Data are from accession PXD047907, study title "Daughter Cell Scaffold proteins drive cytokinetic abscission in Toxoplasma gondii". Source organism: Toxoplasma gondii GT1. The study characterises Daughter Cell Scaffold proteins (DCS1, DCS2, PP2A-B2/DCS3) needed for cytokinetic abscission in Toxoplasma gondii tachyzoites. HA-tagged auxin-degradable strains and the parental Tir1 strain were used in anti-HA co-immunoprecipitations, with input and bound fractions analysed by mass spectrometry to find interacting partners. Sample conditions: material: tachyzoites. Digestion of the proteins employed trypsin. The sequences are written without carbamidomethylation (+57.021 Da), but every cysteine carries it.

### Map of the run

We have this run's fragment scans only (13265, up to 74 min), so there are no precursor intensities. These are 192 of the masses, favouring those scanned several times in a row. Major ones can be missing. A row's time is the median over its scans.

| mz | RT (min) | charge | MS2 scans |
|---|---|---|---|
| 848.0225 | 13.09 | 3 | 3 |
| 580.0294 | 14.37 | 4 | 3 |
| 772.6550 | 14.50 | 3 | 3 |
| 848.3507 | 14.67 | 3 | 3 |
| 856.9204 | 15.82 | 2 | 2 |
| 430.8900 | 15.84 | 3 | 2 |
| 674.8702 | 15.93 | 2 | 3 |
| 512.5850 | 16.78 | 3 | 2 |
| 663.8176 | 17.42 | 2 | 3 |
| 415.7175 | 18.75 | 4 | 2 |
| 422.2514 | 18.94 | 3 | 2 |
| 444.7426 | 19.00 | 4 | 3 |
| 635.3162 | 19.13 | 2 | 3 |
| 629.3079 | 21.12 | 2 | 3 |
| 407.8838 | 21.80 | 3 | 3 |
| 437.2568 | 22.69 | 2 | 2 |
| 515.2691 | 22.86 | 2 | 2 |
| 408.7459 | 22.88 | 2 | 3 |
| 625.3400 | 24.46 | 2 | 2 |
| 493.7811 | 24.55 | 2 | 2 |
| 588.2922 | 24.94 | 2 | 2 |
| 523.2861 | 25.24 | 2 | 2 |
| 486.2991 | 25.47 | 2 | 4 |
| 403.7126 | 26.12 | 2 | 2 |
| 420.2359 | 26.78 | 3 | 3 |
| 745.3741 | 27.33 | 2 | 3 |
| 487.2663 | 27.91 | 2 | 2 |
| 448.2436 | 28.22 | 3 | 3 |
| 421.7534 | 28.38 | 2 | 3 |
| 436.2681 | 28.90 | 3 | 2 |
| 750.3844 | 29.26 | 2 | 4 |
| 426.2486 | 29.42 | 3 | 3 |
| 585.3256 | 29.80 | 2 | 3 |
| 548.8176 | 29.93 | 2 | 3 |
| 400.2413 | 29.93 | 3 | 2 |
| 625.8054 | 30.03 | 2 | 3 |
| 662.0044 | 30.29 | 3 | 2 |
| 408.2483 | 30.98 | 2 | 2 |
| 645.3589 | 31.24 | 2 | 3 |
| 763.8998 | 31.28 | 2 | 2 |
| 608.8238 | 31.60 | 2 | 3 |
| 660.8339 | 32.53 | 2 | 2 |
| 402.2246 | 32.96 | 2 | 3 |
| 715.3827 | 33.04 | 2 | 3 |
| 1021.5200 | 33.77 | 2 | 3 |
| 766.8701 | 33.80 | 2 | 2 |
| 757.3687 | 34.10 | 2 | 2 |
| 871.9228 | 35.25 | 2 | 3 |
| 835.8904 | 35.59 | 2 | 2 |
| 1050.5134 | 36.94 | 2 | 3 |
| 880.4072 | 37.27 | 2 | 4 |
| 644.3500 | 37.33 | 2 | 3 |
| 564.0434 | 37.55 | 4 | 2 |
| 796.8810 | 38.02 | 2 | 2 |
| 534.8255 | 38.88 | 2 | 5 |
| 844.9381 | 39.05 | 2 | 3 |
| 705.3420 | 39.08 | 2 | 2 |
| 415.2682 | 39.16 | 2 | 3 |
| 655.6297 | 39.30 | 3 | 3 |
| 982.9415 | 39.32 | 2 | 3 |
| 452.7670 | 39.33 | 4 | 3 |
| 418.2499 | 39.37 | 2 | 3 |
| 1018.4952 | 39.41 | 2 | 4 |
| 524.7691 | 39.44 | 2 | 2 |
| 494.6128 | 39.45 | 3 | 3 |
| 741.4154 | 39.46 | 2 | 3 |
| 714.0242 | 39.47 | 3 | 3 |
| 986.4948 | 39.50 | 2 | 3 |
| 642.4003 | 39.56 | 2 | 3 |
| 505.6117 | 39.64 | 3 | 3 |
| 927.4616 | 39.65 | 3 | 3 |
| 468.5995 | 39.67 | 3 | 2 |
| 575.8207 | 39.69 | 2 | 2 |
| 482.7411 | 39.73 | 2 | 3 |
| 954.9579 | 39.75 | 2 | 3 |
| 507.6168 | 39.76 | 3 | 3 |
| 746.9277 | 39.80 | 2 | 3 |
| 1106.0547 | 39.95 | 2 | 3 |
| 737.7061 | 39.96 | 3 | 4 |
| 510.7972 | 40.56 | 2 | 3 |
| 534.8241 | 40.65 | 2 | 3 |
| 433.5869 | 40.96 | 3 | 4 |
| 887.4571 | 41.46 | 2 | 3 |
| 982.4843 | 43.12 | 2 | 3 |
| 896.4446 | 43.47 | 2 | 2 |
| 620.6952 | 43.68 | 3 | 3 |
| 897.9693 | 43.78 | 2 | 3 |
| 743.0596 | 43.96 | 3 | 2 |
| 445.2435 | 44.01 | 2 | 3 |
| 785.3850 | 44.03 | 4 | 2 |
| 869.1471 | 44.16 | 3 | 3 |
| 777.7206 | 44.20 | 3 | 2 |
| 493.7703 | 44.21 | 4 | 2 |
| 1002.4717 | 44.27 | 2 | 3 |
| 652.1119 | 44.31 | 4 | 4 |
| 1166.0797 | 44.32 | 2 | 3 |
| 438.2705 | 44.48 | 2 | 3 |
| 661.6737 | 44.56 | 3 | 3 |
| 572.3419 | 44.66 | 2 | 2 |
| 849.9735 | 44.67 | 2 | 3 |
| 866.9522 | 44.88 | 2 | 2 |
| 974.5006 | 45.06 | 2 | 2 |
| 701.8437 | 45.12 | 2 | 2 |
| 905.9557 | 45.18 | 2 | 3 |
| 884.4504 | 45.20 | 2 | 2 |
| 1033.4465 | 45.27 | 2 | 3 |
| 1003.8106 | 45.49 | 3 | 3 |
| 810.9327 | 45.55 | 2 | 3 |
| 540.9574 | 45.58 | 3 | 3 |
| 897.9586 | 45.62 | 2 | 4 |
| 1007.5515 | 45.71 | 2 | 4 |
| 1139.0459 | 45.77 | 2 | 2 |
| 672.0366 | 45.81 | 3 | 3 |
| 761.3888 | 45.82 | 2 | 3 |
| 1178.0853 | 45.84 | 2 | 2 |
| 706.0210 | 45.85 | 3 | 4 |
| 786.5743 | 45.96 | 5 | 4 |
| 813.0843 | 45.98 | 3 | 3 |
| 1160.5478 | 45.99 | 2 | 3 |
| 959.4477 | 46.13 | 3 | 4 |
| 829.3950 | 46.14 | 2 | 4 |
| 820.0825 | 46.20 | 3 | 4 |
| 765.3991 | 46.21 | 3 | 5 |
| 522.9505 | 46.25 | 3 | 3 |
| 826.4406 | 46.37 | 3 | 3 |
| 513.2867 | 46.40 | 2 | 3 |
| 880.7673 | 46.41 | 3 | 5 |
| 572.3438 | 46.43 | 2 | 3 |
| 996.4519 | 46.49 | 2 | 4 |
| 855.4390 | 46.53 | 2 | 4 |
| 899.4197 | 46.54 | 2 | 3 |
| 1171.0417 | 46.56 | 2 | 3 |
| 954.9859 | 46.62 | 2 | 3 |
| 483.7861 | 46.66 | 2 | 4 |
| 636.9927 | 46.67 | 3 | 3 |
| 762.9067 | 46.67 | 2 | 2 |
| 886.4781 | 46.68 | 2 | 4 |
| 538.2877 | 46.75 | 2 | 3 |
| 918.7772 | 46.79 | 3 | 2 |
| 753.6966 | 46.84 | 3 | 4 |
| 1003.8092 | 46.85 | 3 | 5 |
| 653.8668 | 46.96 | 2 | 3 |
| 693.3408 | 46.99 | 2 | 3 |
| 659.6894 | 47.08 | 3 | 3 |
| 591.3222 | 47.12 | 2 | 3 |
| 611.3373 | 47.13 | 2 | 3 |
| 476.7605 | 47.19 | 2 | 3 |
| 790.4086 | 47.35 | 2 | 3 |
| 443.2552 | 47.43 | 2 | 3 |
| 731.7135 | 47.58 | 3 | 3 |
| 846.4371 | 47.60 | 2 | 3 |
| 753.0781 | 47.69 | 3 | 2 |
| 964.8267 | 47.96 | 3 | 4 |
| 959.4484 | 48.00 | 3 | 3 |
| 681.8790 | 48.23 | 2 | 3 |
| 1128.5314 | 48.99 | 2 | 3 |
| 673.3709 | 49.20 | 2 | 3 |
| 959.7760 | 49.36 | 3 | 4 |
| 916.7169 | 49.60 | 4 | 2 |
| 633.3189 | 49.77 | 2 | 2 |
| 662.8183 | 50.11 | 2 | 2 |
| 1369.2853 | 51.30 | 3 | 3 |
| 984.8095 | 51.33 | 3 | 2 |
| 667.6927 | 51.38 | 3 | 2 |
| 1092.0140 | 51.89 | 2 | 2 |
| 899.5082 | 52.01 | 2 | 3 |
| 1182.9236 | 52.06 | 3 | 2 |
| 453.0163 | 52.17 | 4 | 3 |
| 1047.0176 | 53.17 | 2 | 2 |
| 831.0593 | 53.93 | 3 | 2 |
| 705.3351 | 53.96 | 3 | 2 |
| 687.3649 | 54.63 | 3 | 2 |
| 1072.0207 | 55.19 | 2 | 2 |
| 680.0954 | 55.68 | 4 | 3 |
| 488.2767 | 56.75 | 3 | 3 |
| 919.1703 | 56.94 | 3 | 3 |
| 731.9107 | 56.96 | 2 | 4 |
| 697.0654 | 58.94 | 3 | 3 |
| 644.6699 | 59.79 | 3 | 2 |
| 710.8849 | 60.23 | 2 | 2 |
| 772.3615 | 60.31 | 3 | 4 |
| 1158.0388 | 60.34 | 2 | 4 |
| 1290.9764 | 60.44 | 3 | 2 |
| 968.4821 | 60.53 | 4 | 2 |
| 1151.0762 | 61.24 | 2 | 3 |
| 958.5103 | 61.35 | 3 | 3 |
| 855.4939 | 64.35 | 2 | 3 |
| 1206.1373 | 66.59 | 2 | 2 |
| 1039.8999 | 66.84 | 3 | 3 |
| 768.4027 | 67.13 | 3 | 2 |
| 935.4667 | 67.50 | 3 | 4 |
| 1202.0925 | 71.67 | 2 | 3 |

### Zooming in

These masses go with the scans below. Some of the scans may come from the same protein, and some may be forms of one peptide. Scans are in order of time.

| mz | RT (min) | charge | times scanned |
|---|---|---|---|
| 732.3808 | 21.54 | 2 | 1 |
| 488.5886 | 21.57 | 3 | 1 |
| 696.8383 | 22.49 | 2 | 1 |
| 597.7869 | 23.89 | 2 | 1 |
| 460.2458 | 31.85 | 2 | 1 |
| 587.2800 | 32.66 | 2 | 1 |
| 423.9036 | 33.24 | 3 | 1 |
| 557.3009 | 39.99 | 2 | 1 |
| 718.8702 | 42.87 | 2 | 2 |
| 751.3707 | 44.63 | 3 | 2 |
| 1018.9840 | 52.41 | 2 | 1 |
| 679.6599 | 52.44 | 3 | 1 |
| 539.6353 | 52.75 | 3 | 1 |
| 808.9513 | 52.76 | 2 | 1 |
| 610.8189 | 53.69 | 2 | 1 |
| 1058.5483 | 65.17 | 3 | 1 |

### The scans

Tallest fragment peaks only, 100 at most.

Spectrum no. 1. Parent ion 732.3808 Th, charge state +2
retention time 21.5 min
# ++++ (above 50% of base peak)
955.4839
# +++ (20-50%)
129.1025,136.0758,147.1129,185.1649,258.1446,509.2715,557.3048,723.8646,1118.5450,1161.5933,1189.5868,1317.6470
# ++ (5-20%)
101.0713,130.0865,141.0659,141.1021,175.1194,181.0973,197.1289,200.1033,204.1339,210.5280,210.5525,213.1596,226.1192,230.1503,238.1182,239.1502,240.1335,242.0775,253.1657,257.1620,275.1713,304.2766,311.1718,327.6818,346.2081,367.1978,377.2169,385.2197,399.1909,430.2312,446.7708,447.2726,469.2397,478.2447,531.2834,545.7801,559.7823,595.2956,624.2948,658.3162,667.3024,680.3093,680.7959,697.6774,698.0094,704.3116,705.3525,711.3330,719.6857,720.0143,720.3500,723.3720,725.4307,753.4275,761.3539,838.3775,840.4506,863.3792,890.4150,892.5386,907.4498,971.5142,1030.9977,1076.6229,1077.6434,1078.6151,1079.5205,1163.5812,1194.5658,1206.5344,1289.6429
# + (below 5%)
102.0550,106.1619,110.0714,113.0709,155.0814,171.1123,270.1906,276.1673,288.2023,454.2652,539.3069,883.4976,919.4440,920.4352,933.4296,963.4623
Candidate: LRDATPVSDYAQK, 99%
Annotation:
* 101.0713 = imm. Q
* 129.1025 = y1-H2O
* 130.0865 = y1-NH3
* 136.0758 = imm. Y
* 147.1129 = y1
* 197.1289 = int. PV
* 200.1033 = int. AQ
* 253.1657 = b2-NH3
* 257.1620 = y2-H2O
* 258.1446 = y2-NH3
* 270.1906 = b2
* 275.1713 = y2
* 327.6818 = b6²⁺
* 346.2081 = y3
* 377.2169 = b7²⁺
* 385.2197 = b3
* 469.2397 = b9-H2O²⁺
* 478.2447 = b9²⁺
* 509.2715 = y4
* 557.3048 = b5
* 559.7823 = b10²⁺
* 595.2956 = b11²⁺
* 624.2948 = y5
* 711.3330 = y6
* 723.3720 = parent-H2O²⁺
* 723.8646 = parent-NH3²⁺
* 725.4307 = a7
* 753.4275 = b7
* 840.4506 = b8
* 890.4150 = y8-NH3
* 907.4498 = y8
* 955.4839 = b9
* 1118.5450 = b10
* 1161.5933 = a11
* 1189.5868 = b11
* 1194.5658 = y11
* 1289.6429 = a12
* 1317.6470 = b12

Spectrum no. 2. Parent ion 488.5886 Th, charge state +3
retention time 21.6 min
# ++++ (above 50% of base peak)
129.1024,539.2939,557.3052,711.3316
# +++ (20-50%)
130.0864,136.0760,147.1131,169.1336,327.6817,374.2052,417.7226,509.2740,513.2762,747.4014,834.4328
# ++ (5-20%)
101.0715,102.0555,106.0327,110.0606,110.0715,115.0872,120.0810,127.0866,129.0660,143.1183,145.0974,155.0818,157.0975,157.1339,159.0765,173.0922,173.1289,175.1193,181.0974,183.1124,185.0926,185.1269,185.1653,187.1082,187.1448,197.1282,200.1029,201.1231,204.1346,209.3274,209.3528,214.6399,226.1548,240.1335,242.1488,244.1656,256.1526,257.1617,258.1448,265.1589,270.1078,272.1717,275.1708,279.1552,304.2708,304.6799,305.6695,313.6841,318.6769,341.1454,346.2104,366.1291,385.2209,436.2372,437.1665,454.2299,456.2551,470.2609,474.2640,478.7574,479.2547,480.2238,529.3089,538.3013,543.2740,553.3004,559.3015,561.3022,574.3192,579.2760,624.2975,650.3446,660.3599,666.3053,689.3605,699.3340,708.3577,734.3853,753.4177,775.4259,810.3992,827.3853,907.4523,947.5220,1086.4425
The same neutral mass as scan 1, in a different charge state and at about the same time. Recurring here: scan 1's b7, y1, y2, y3, y4, y5, y6 and y8.
Candidate: LRDATPVSDYAQK, 99%
Annotation:
* 101.0715 = imm. Q
* 127.0866 = b2-NH3²⁺
* 129.1024 = y1-H2O
* 130.0864 = y1-NH3
* 136.0760 = imm. Y
* 147.1131 = y1
* 257.1617 = y2-H2O
* 258.1448 = y2-NH3
* 275.1708 = y2
* 279.1552 = b5²⁺
* 318.6769 = b6-H2O²⁺
* 327.6817 = b6²⁺
* 346.2104 = y3
* 366.1291 = int. SDY
* 385.2209 = b3
* 437.1665 = int. SDYA
* 454.2299 = y8²⁺
* 456.2551 = b4
* 509.2740 = y4
* 529.3089 = a5
* 539.2939 = b5-H2O
* 557.3052 = b5
* 624.2975 = y5
* 711.3316 = y6
* 753.4177 = b7
* 810.3992 = y7
* 907.4523 = y8

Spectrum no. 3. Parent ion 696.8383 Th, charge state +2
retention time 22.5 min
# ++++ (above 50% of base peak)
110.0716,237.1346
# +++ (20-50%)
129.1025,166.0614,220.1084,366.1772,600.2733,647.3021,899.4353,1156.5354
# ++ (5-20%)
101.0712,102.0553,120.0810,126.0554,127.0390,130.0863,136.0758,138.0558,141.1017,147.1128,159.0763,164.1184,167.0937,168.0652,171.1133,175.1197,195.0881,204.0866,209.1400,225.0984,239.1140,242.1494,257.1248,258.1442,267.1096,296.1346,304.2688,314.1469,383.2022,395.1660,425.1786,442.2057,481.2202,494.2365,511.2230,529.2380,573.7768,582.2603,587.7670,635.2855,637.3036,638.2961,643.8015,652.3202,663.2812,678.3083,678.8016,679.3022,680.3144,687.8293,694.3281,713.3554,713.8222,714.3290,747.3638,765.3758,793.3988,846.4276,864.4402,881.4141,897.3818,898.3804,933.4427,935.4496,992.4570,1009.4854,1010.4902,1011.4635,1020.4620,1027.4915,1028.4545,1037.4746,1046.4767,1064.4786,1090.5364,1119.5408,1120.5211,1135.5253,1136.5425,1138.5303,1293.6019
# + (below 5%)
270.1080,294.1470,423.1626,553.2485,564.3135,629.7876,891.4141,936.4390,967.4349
Candidate: VHEQWLASQGHT, 99%
Annotation:
* 101.0712 = imm. Q
* 102.0553 = y1-H2O
* 110.0716 = imm. H
* 159.0763 = int. AS
* 167.0937 = int. GH-CO
* 195.0881 = int. GH
* 209.1400 = a2
* 237.1346 = b2
* 239.1140 = y2-H2O
* 257.1248 = y2
* 267.1096 = int. HE
* 296.1346 = y3-H2O
* 314.1469 = y3
* 366.1772 = b3
* 395.1660 = int. HEQ
* 425.1786 = y4-NH3
* 442.2057 = y4
* 494.2365 = b4
* 511.2230 = y5-H2O
* 529.2380 = y5
* 582.2603 = y6-H2O
* 600.2733 = y6
* 637.3036 = b11²⁺
* 638.2961 = y11-H2O²⁺
* 647.3021 = y11²⁺
* 652.3202 = a5
* 663.2812 = b5-NH3
* 680.3144 = b5
* 687.8293 = parent-H2O²⁺
* 713.3554 = y7
* 793.3988 = b6
* 846.4276 = b7-H2O
* 864.4402 = b7
* 881.4141 = y8-H2O
* 899.4353 = y8
* 1009.4854 = y9-H2O
* 1010.4902 = y9-H2O iso1
* 1027.4915 = y9
* 1136.5425 = b10
* 1138.5303 = y10-H2O
* 1156.5354 = y10
* 1293.6019 = y11

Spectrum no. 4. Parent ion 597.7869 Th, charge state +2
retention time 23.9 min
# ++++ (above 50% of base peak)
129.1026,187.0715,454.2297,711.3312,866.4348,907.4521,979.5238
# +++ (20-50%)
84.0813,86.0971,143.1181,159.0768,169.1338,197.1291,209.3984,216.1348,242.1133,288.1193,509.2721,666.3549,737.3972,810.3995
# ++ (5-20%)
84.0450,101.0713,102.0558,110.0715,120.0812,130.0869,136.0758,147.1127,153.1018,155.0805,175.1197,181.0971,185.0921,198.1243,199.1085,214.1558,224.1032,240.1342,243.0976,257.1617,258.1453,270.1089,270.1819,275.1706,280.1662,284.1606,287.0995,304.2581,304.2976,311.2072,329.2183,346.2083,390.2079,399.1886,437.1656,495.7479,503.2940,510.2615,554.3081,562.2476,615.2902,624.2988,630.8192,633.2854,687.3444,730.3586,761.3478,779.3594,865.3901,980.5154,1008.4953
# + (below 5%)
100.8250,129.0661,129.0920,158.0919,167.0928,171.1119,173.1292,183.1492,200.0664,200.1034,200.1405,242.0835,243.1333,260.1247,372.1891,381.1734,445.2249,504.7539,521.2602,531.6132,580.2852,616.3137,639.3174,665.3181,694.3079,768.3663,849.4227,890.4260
Relative to scan 2, the neutral mass is about 269.18 Da lighter. The peaks in common include that scan's y2, y3, y4, y5, y6, y7, y8 and y8²⁺. Shifted by that mass: that scan's b4 to 187.0715 (b2 here), b5 to 288.1193 (b3 here).
Candidate: DATPVSDYAQK, 99%
Annotation:
* 84.0450 = imm. Q-NH3
* 84.0813 = imm. K-NH3
* 101.0713 = imm. Q
* 129.1026 = y1-H2O
* 130.0869 = y1-NH3
* 136.0758 = imm. Y
* 147.1127 = y1
* 159.0768 = a2
* 187.0715 = b2
* 257.1617 = y2-H2O
* 258.1453 = y2-NH3
* 260.1247 = a3
* 270.1089 = b3-H2O
* 275.1706 = y2
* 284.1606 = int. PVS
* 288.1193 = b3
* 346.2083 = y3
* 399.1886 = int. PVSD
* 437.1656 = int. SDYA
* 445.2249 = y8-H2O²⁺
* 454.2297 = y8²⁺
* 495.7479 = y9-H2O²⁺
* 504.7539 = y9²⁺
* 509.2721 = y4
* 562.2476 = int. PVSDY
* 624.2988 = y5
* 633.2854 = int. PVSDYA
* 694.3079 = y6-NH3
* 711.3312 = y6
* 810.3995 = y7
* 890.4260 = y8-NH3
* 907.4521 = y8
* 1008.4953 = y9

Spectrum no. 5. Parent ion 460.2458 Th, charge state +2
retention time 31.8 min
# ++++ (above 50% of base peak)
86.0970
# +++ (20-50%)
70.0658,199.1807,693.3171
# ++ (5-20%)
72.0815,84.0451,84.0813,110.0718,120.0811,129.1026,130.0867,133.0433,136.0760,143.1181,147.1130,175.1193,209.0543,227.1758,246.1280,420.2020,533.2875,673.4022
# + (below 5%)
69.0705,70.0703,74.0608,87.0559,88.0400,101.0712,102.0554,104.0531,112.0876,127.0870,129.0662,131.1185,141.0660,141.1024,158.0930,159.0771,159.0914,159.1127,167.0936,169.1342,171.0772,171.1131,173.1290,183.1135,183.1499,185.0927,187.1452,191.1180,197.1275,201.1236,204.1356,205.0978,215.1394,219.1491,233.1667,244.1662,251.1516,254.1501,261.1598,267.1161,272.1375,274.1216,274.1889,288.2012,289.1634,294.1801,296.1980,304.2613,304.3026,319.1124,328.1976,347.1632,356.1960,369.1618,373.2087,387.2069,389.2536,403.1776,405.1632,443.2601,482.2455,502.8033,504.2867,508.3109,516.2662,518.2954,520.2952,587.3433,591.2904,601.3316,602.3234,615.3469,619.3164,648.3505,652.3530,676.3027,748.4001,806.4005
Candidate: LLCLMNR, 95%
Annotation:
* 86.0970 = imm. L/I
* 87.0559 = imm. N
* 104.0531 = imm. M
* 112.0876 = imm. R-NH3
* 133.0433 = imm. C(cam)
* 158.0930 = y1-NH3
* 175.1193 = y1
* 199.1807 = a2
* 227.1758 = b2
* 246.1280 = int. LC-CO
* 272.1375 = y2-NH3
* 274.1216 = int. LC
* 289.1634 = y2
* 347.1632 = y5²⁺
* 387.2069 = b3
* 403.1776 = y3-NH3
* 405.1632 = int. CLM
* 420.2020 = y3
* 516.2662 = y4-NH3
* 533.2875 = y4
* 693.3171 = y5
* 806.4005 = y6

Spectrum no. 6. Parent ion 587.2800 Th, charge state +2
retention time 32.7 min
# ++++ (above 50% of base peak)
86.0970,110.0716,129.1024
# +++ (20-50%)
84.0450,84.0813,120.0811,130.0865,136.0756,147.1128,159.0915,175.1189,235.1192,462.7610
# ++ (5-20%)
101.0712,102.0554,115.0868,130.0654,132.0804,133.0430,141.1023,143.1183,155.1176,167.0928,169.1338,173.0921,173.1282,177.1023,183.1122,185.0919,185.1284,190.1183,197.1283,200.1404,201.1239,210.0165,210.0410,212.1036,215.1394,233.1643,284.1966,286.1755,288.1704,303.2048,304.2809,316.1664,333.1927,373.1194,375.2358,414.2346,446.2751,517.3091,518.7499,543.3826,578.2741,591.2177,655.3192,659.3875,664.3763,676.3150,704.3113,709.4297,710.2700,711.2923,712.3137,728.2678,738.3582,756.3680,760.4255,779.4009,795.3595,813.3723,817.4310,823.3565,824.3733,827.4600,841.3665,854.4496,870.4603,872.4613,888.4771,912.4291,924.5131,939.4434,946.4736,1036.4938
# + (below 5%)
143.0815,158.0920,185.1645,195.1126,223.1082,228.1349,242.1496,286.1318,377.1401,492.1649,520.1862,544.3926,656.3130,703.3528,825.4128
Candidate: HPCDFALWK, 99%
Annotation:
* 84.0813 = imm. K-NH3
* 86.0970 = imm. L/I
* 110.0716 = imm. H
* 120.0811 = imm. F
* 129.1024 = y1-H2O
* 130.0865 = y1-NH3
* 133.0430 = imm. C(cam)
* 147.1128 = y1
* 159.0915 = imm. W
* 185.1284 = int. AL
* 235.1192 = b2
* 316.1664 = y2-NH3
* 333.1927 = y2
* 373.1194 = int. PCD
* 377.1401 = b3-H2O
* 446.2751 = y3
* 492.1649 = b4-H2O
* 517.3091 = y4
* 518.7499 = y8²⁺
* 520.1862 = int. PCDF
* 578.2741 = parent-H2O²⁺
* 664.3763 = y5
* 704.3113 = int. PCDFAL
* 710.2700 = b6-H2O
* 779.4009 = y6
* 813.3723 = a7
* 823.3565 = b7-H2O
* 841.3665 = b7
* 939.4434 = y7
* 1036.4938 = y8

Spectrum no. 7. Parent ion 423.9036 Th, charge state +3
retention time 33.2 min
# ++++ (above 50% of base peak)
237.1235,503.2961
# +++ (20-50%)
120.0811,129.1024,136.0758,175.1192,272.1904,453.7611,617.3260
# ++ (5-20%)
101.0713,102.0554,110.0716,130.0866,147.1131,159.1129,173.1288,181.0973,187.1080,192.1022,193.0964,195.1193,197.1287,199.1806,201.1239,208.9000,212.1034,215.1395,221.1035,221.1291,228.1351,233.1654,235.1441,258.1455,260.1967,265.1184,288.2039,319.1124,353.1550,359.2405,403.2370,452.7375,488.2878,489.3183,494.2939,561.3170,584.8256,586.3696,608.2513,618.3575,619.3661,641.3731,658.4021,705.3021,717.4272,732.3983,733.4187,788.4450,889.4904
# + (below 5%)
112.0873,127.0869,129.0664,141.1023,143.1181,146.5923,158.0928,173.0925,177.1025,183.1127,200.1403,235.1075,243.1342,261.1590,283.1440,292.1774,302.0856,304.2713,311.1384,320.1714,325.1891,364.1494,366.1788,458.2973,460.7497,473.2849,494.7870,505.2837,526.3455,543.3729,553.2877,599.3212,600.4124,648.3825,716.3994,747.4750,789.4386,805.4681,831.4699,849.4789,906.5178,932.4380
Candidate: TYVTFDVIRR, 99%
Annotation:
* 112.0873 = imm. R-NH3
* 120.0811 = imm. F
* 136.0758 = imm. Y
* 158.0928 = y1-NH3
* 173.1288 = int. VT-CO
* 175.1192 = y1
* 183.1127 = int. VT-H2O
* 201.1239 = int. VT
* 237.1235 = a2
* 265.1184 = b2
* 272.1904 = y4²⁺
* 364.1494 = int. TFD
* 403.2370 = y6²⁺
* 453.7611 = y7²⁺
* 494.2939 = y8-H2O²⁺
* 494.7870 = y8-NH3²⁺
* 503.2961 = y8²⁺
* 526.3455 = y4-NH3
* 543.3729 = y4
* 584.8256 = y9²⁺
* 641.3731 = y5-NH3
* 658.4021 = y5
* 788.4450 = y6-NH3
* 805.4681 = y6
* 889.4904 = y7-NH3
* 906.5178 = y7

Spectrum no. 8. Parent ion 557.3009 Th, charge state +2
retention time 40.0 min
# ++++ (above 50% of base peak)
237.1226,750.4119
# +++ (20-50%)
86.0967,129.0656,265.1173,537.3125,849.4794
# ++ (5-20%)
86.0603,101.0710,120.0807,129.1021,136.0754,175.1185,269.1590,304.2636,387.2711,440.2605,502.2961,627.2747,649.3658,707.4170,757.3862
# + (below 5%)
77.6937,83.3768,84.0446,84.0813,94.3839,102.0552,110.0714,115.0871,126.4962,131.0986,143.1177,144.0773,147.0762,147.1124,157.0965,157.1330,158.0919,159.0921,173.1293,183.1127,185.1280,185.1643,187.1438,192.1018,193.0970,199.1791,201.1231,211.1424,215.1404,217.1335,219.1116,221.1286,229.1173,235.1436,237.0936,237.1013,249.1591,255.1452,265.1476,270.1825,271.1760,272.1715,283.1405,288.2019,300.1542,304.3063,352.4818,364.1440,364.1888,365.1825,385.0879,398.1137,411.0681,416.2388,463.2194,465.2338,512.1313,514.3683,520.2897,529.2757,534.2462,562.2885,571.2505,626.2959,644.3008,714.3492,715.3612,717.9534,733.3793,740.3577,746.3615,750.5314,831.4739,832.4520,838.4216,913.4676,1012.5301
Compared with scan 7, the neutral mass is about 156.10 Da lighter. Recurring here: scan 7's b2 and y1. Shifted by that mass: scan 7's y4 to 387.2711 (y3 here), y5 to 502.2961 (y4 here), y6 to 649.3658 (y5 here), y7 to 750.4119 (y6 here).
Candidate: TYVTFDVIR, 99%
Annotation:
* 86.0967 = imm. L/I
* 120.0807 = imm. F
* 136.0754 = imm. Y
* 158.0919 = y1-NH3
* 173.1293 = int. VT-CO
* 175.1185 = y1
* 183.1127 = int. VT-H2O
* 201.1231 = int. VT
* 237.1226 = a2
* 265.1173 = b2
* 271.1760 = y2-NH3
* 288.2019 = y2
* 364.1888 = b3
* 387.2711 = y3
* 416.2388 = y7-H2O²⁺
* 463.2194 = int. VTFD
* 465.2338 = b4
* 502.2961 = y4
* 649.3658 = y5
* 733.3793 = y6-NH3
* 750.4119 = y6
* 831.4739 = y7-H2O
* 832.4520 = y7-NH3
* 849.4794 = y7

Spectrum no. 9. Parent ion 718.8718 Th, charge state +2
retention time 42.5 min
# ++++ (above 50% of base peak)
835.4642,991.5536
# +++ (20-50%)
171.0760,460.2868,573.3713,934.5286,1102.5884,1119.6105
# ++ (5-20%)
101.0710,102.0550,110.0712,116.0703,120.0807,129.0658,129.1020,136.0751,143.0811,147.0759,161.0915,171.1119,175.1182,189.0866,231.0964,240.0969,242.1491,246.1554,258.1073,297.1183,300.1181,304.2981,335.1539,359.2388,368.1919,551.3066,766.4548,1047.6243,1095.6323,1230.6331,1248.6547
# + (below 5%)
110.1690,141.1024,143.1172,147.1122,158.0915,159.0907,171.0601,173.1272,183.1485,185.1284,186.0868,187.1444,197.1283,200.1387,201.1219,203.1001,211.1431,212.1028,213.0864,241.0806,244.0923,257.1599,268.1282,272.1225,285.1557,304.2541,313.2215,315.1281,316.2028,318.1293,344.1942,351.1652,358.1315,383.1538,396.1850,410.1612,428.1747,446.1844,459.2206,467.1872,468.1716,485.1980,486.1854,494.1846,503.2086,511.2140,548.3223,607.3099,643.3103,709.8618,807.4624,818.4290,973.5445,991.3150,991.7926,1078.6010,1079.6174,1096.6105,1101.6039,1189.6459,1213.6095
Candidate: STEQGVDFLTLAR, 99%
Annotation:
* 101.0710 = imm. Q
* 102.0550 = imm. E
* 120.0807 = imm. F
* 158.0915 = y1-NH3
* 161.0915 = a2
* 171.0760 = b2-H2O
* 175.1182 = y1
* 185.1284 = int. LA
* 186.0868 = int. QG
* 189.0866 = b2
* 203.1001 = int. TE-CO
* 213.0864 = int. TE-H2O
* 231.0964 = int. TE
* 240.0969 = int. EQ-H2O
* 246.1554 = y2
* 258.1073 = int. EQ
* 272.1225 = int. GVD
* 285.1557 = int. QGV
* 297.1183 = int. EQG-H2O
* 300.1181 = b3-H2O
* 315.1281 = int. EQG
* 318.1293 = b3
* 359.2388 = y3
* 428.1747 = b4-H2O
* 446.1844 = b4
* 460.2868 = y4
* 485.1980 = b5-H2O
* 486.1854 = b5-NH3
* 503.2086 = b5
* 551.3066 = y10-H2O²⁺
* 573.3713 = y5
* 709.8618 = parent-H2O²⁺
* 835.4642 = y7
* 934.5286 = y8
* 973.5445 = y9-H2O
* 991.5536 = y9
* 1101.6039 = y10-H2O
* 1102.5884 = y10-NH3
* 1119.6105 = y10
* 1230.6331 = y11-H2O
* 1248.6547 = y11

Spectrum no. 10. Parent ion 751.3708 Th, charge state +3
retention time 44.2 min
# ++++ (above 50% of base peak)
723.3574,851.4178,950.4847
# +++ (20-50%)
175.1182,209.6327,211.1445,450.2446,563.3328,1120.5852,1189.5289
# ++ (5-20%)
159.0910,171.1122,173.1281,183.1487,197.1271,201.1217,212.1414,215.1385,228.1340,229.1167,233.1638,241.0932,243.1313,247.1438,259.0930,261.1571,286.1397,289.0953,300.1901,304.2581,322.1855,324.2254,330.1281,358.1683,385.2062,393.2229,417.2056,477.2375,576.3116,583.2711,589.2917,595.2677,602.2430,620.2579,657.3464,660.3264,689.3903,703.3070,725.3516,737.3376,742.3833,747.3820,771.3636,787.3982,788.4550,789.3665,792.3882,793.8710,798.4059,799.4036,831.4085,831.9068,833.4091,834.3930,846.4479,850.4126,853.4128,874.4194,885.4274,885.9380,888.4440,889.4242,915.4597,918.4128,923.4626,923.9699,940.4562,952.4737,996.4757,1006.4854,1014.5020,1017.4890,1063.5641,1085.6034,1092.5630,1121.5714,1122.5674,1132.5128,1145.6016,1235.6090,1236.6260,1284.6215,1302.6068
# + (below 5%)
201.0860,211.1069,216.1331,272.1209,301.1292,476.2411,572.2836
Candidate: SKGSSAAAEEVDGLVQCLGAFR, 99%
Annotation:
* 171.1122 = int. GL
* 175.1182 = y1
* 201.0860 = int. AE
* 201.1217 = int. EV-CO
* 211.1069 = int. EV-H2O
* 216.1331 = b2
* 228.1340 = int. VQ
* 229.1167 = int. EV
* 259.0930 = int. EE
* 272.1209 = int. AAE
* 286.1397 = int. DGL
* 289.0953 = int. QC
* 322.1855 = y2
* 330.1281 = int. AEE
* 385.2062 = int. VDGL
* 393.2229 = y3
* 450.2446 = y4
* 563.3328 = y5
* 589.2917 = b7
* 595.2677 = b13²⁺
* 660.3264 = b8
* 723.3574 = y6
* 771.3636 = b9-H2O
* 789.3665 = b9
* 834.3930 = y7-NH3
* 851.4178 = y7
* 918.4128 = b10
* 950.4847 = y8
* 1017.4890 = b11
* 1063.5641 = y9
* 1120.5852 = y10
* 1132.5128 = b12
* 1189.5289 = b13
* 1235.6090 = y11
* 1302.6068 = b14

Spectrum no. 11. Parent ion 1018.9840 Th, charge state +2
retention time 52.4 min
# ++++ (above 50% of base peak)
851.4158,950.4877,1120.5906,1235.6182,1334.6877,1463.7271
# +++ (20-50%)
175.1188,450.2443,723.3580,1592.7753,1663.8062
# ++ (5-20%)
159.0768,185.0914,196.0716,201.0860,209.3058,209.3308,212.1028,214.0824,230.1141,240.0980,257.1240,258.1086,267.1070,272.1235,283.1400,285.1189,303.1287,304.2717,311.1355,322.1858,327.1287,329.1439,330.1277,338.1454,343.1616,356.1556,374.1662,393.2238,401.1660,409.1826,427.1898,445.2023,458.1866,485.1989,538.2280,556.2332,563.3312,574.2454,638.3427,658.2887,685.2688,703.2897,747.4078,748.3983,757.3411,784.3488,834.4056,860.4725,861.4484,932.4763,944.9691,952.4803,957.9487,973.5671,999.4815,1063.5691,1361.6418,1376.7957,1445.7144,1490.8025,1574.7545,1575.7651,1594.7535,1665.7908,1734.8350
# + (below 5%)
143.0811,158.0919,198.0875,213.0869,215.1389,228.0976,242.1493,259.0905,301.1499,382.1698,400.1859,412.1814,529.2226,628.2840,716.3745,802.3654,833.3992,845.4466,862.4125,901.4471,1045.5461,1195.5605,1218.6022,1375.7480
Compared with scan 10, this peptide measures about 215.14 Da lighter. Shared peaks include that scan's y4, y5, y6, y7, y8, y9, y10 and y11. Shifted by that mass: scan 10's b10 to 703.2897 (b8 here).
Candidate: GSSAAAEEVDGLVQCLGAFR, 99%
Annotation:
* 143.0811 = int. AA
* 158.0919 = y1-NH3
* 159.0768 = int. SA
* 175.1188 = y1
* 201.0860 = int. AE
* 212.1028 = int. SAA-H2O
* 214.0824 = b3-H2O
* 230.1141 = int. SAA
* 242.1493 = int. LGA
* 259.0905 = int. EE
* 272.1235 = int. AAE
* 285.1189 = b4-H2O
* 301.1499 = int. SAAA
* 303.1287 = b4
* 322.1858 = y2
* 330.1277 = int. AEE
* 343.1616 = int. AAAE
* 356.1556 = b5-H2O
* 374.1662 = b5
* 393.2238 = y3
* 401.1660 = int. AAEE
* 427.1898 = b6-H2O
* 445.2023 = b6
* 450.2443 = y4
* 556.2332 = b7-H2O
* 563.3312 = y5
* 574.2454 = b7
* 703.2897 = b8
* 723.3580 = y6
* 784.3488 = b9-H2O
* 851.4158 = y7
* 950.4877 = y8
* 1063.5691 = y9
* 1120.5906 = y10
* 1218.6022 = y11-NH3
* 1235.6182 = y11
* 1334.6877 = y12
* 1445.7144 = y13-H2O
* 1463.7271 = y13
* 1574.7545 = y14-H2O
* 1575.7651 = y14-H2O iso1
* 1592.7753 = y14
* 1663.8062 = y15
* 1734.8350 = y16

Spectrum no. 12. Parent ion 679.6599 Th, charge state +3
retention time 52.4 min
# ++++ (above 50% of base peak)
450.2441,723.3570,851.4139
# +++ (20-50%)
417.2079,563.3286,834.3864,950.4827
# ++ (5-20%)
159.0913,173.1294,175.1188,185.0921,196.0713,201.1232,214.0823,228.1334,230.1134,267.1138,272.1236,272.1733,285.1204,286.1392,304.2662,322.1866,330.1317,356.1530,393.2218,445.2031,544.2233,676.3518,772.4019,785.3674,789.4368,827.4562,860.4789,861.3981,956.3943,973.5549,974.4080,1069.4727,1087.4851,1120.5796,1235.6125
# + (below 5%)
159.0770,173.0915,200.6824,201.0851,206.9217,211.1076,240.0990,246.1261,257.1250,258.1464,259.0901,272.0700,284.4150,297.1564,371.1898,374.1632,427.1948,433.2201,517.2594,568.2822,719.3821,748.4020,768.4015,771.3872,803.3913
Same neutral mass as scan 11, at another charge and at about the same time. Recurring here: that scan's y3, y4, y5, y6, y7, y8, y10 and y11.
Candidate: GSSAAAEEVDGLVQCLGAFR, 99%
Annotation:
* 159.0770 = int. SA
* 173.0915 = int. AE-CO
* 175.1188 = y1
* 201.0851 = int. AE
* 214.0823 = b3-H2O
* 228.1334 = int. VQ
* 230.1134 = int. SAA
* 259.0901 = int. EE
* 272.1236 = int. AAE
* 285.1204 = b4-H2O
* 286.1392 = int. DGL
* 322.1866 = y2
* 356.1530 = b5-H2O
* 374.1632 = b5
* 393.2218 = y3
* 417.2079 = a6
* 427.1948 = b6-H2O
* 433.2201 = y4-NH3
* 445.2031 = b6
* 450.2441 = y4
* 563.3286 = y5
* 723.3570 = y6
* 834.3864 = y7-NH3
* 851.4139 = y7
* 950.4827 = y8
* 956.3943 = b11-H2O
* 974.4080 = b11
* 1069.4727 = b12-H2O
* 1087.4851 = b12
* 1120.5796 = y10
* 1235.6125 = y11

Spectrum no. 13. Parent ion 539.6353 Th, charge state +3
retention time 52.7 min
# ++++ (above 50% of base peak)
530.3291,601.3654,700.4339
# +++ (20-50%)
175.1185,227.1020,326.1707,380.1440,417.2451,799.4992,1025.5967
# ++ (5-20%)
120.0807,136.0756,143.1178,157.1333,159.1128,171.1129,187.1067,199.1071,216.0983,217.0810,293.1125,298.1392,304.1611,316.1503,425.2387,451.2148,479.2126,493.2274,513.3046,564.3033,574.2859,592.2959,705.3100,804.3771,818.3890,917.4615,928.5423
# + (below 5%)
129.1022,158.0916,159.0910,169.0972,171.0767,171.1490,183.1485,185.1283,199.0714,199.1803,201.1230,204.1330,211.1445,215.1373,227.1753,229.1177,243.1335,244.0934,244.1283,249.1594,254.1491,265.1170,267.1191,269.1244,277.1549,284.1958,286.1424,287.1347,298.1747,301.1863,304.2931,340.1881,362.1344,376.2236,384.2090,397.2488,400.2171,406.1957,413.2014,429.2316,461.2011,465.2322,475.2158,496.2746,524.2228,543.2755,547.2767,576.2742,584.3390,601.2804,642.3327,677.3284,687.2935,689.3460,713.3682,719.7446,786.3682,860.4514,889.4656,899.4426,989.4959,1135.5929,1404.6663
Candidate: VSEYIPEVVALIER, 99%
Annotation:
* 136.0756 = imm. Y
* 143.1178 = int. VA-CO
* 157.1333 = int. AL-CO
* 158.0916 = y1-NH3
* 159.1128 = a2
* 169.0972 = b2-H2O
* 171.1129 = int. VA
* 175.1185 = y1
* 183.1485 = int. IP-CO
* 185.1283 = int. AL
* 187.1067 = b2
* 199.0714 = int. SE-H2O
* 199.1071 = int. PE-CO
* 199.1803 = int. LI-CO
* 201.1230 = int. EV-CO
* 211.1445 = int. IP
* 215.1373 = int. IE-CO
* 217.0810 = int. SE
* 227.1020 = int. PE
* 227.1753 = int. LI
* 229.1177 = int. EV
* 243.1335 = int. IE
* 249.1594 = int. YI-CO
* 265.1170 = int. EY-CO
* 277.1549 = int. YI
* 284.1958 = int. VAL
* 287.1347 = y2-NH3
* 293.1125 = int. EY
* 298.1392 = b3-H2O
* 301.1863 = y5²⁺
* 304.1611 = y2
* 316.1503 = b3
* 326.1707 = int. PEV
* 340.1881 = int. IPE
* 362.1344 = int. SEY-H2O
* 380.1440 = int. SEY
* 400.2171 = y3-NH3
* 406.1957 = int. EYI
* 417.2451 = y3
* 425.2387 = int. PEVV
* 451.2148 = a4
* 461.2011 = b4-H2O
* 479.2126 = b4
* 493.2274 = int. SEYI
* 496.2746 = int. PEVVA
* 513.3046 = y9²⁺
* 530.3291 = y4
* 564.3033 = a5
* 574.2859 = b5-H2O
* 584.3390 = y5-NH3
* 592.2959 = b5
* 601.3654 = y5
* 689.3460 = b6
* 700.4339 = y6
* 799.4992 = y7
* 818.3890 = b7
* 889.4656 = a8
* 899.4426 = b8-H2O
* 917.4615 = b8
* 928.5423 = y8
* 1025.5967 = y9

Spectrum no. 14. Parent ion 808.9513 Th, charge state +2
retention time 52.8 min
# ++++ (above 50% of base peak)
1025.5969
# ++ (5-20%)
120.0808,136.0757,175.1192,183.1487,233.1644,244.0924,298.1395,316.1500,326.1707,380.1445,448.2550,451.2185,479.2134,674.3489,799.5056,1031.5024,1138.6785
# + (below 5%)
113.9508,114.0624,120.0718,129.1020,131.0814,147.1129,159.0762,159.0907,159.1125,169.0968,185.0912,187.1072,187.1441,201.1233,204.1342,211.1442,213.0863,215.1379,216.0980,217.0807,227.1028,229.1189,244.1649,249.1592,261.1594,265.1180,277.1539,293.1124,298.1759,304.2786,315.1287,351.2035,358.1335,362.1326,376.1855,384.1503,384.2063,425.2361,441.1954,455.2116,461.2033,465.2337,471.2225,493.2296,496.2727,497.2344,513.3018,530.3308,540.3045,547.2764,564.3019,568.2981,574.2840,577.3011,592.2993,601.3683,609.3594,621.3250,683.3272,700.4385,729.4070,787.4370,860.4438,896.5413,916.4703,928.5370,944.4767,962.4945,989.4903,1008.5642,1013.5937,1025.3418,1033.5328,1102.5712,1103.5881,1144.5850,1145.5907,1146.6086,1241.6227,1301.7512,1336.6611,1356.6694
The same neutral mass as scan 13, in a different charge state and at about the same time. Recurring here: that scan's y1, y4, y5, y6, y7, y8, y9 and y9²⁺.
Candidate: VSEYIPEVVALIER, 99%
Annotation:
* 136.0757 = imm. Y
* 159.1125 = a2
* 169.0968 = b2-H2O
* 175.1192 = y1
* 183.1487 = int. IP-CO
* 187.1072 = b2
* 201.1233 = int. EV-CO
* 211.1442 = int. IP
* 217.0807 = int. SE
* 227.1028 = int. PE
* 229.1189 = int. EV
* 249.1592 = int. YI-CO
* 265.1180 = int. EY-CO
* 277.1539 = int. YI
* 293.1124 = int. EY
* 298.1395 = b3-H2O
* 316.1500 = b3
* 326.1707 = int. PEV
* 362.1326 = int. SEY-H2O
* 380.1445 = int. SEY
* 425.2361 = int. PEVV
* 451.2185 = a4
* 461.2033 = b4-H2O
* 479.2134 = b4
* 493.2296 = int. SEYI
* 513.3018 = y9²⁺
* 530.3308 = y4
* 564.3019 = a5
* 574.2840 = b5-H2O
* 592.2993 = b5
* 601.3683 = y5
* 609.3594 = int. PEVVAL
* 700.4385 = y6
* 799.5056 = y7
* 928.5370 = y8
* 1008.5642 = y9-NH3
* 1025.5969 = y9
* 1138.6785 = y10
* 1301.7512 = y11

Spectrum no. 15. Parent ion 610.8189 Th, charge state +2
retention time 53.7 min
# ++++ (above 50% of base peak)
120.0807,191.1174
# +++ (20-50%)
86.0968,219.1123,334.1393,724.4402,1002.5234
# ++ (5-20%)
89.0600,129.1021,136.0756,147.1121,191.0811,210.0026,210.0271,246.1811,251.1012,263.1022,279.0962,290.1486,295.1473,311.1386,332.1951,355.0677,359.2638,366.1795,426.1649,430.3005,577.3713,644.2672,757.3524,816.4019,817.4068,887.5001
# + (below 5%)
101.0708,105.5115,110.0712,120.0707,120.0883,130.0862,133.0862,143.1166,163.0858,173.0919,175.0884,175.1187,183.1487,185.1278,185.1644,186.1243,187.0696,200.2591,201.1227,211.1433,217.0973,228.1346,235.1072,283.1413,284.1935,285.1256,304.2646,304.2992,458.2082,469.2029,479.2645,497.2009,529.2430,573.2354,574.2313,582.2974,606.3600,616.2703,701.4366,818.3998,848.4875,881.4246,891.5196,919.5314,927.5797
Candidate: AFDYFFALVK, 99%
Annotation:
* 86.0968 = imm. L/I
* 120.0807 = imm. F
* 129.1021 = y1-H2O
* 130.0862 = y1-NH3
* 136.0756 = imm. Y
* 147.1121 = y1
* 185.1278 = int. AL
* 191.1174 = a2
* 219.1123 = b2
* 235.1072 = int. FD-CO
* 246.1811 = y2
* 251.1012 = int. DY-CO
* 263.1022 = int. FD
* 279.0962 = int. DY
* 283.1413 = int. YF-CO
* 284.1935 = int. ALV
* 311.1386 = int. YF
* 332.1951 = int. FAL
* 334.1393 = b3
* 359.2638 = y3
* 366.1795 = int. FFA
* 426.1649 = int. FDY
* 430.3005 = y4
* 458.2082 = int. YFF
* 469.2029 = a4
* 479.2645 = int. FFAL
* 497.2009 = b4
* 529.2430 = int. YFFA
* 573.2354 = int. FDYF
* 577.3713 = y5
* 616.2703 = a5
* 644.2672 = b5
* 724.4402 = y6
* 887.5001 = y7
* 1002.5234 = y8

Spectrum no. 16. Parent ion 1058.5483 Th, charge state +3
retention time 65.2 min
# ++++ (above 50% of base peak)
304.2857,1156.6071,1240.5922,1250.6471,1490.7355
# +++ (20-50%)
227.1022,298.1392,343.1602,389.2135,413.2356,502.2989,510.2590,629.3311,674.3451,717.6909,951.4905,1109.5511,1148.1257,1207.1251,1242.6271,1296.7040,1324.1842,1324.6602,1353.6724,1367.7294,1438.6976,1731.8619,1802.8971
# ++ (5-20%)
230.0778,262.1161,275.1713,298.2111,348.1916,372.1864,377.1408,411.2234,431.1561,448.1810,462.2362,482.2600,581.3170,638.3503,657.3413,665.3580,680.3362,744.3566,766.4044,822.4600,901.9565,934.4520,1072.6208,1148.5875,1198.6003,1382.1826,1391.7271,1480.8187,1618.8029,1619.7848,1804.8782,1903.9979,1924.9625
Candidate: AILDNFSTPEALVALQHLMSAANTYLNQK, 99%
Annotation:
* 227.1022 = int. PE
* 230.0778 = int. DN
* 262.1161 = int. NF
* 275.1713 = y2
* 298.1392 = int. PEA
* 298.2111 = b3
* 343.1602 = int. LDN
* 372.1864 = y3-NH3
* 377.1408 = int. DNF
* 389.2135 = y3
* 411.2234 = int. PEAL
* 413.2356 = b4
* 502.2989 = y4
* 510.2590 = b5-NH3
* 665.3580 = y5
* 674.3451 = b6
* 744.3566 = b7-NH3
* 766.4044 = y6
* 901.9565 = y16²⁺
* 934.4520 = y8-NH3
* 951.4905 = y8
* 1109.5511 = y10
* 1156.6071 = y21²⁺
* 1198.6003 = y22-NH3²⁺
* 1207.1251 = y22²⁺
* 1240.5922 = y11
* 1250.6471 = y23²⁺
* 1324.1842 = y24²⁺
* 1353.6724 = y12
* 1438.6976 = y26²⁺
* 1490.7355 = y13
* 1618.8029 = y14
* 1731.8619 = y15
* 1802.8971 = y16

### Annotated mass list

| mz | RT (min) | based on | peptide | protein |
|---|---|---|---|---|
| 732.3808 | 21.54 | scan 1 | LRDATPVSDYAQK | cysteine--tRNA ligase (S7UGP2) |
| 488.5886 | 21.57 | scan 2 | LRDATPVSDYAQK | cysteine--tRNA ligase (S7UGP2) |
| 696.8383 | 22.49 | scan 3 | VHEQWLASQGHT | cysteine--tRNA ligase (S7UGP2) |
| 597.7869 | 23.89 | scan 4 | DATPVSDYAQK | cysteine--tRNA ligase (S7UGP2) |
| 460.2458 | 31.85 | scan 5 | LLCLMNR | cysteine--tRNA ligase (S7UGP2) |
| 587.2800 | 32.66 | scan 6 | HPCDFALWK | cysteine--tRNA ligase (S7UGP2) |
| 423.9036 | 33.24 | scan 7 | TYVTFDVIRR | cysteine--tRNA ligase (S7UGP2) |
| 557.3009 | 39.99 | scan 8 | TYVTFDVIR | cysteine--tRNA ligase (S7UGP2) |
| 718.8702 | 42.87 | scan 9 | STEQGVDFLTLAR | cysteine--tRNA ligase (S7UGP2) |
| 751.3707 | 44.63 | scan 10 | SKGSSAAAEEVDGLVQCLGAFR | cysteine--tRNA ligase (S7UGP2) |
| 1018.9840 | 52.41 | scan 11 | GSSAAAEEVDGLVQCLGAFR | cysteine--tRNA ligase (S7UGP2) |
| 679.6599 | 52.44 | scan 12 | GSSAAAEEVDGLVQCLGAFR | cysteine--tRNA ligase (S7UGP2) |
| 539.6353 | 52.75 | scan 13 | VSEYIPEVVALIER | cysteine--tRNA ligase (S7UGP2) |
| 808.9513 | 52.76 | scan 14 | VSEYIPEVVALIER | cysteine--tRNA ligase (S7UGP2) |
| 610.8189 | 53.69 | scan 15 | AFDYFFALVK | cysteine--tRNA ligase (S7UGP2) |
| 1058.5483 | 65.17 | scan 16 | AILDNFSTPEALVALQHLMSAANTYLNQK | cysteine--tRNA ligase (S7UGP2) |

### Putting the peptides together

- Scans 1, 2, 3, 4, 5, 6, 7, 8, 9, 10, 11, 12, 13, 14, 15 and 16: 13 peptides of cysteine--tRNA ligase (TGGT1_299810, S7UGP2). These scans cover residues 288-297, 324-336, 360-373, 432-440, 547-553, 576-585, 588-600, 622-650, 689-710 and 887-898 of its 898 residues.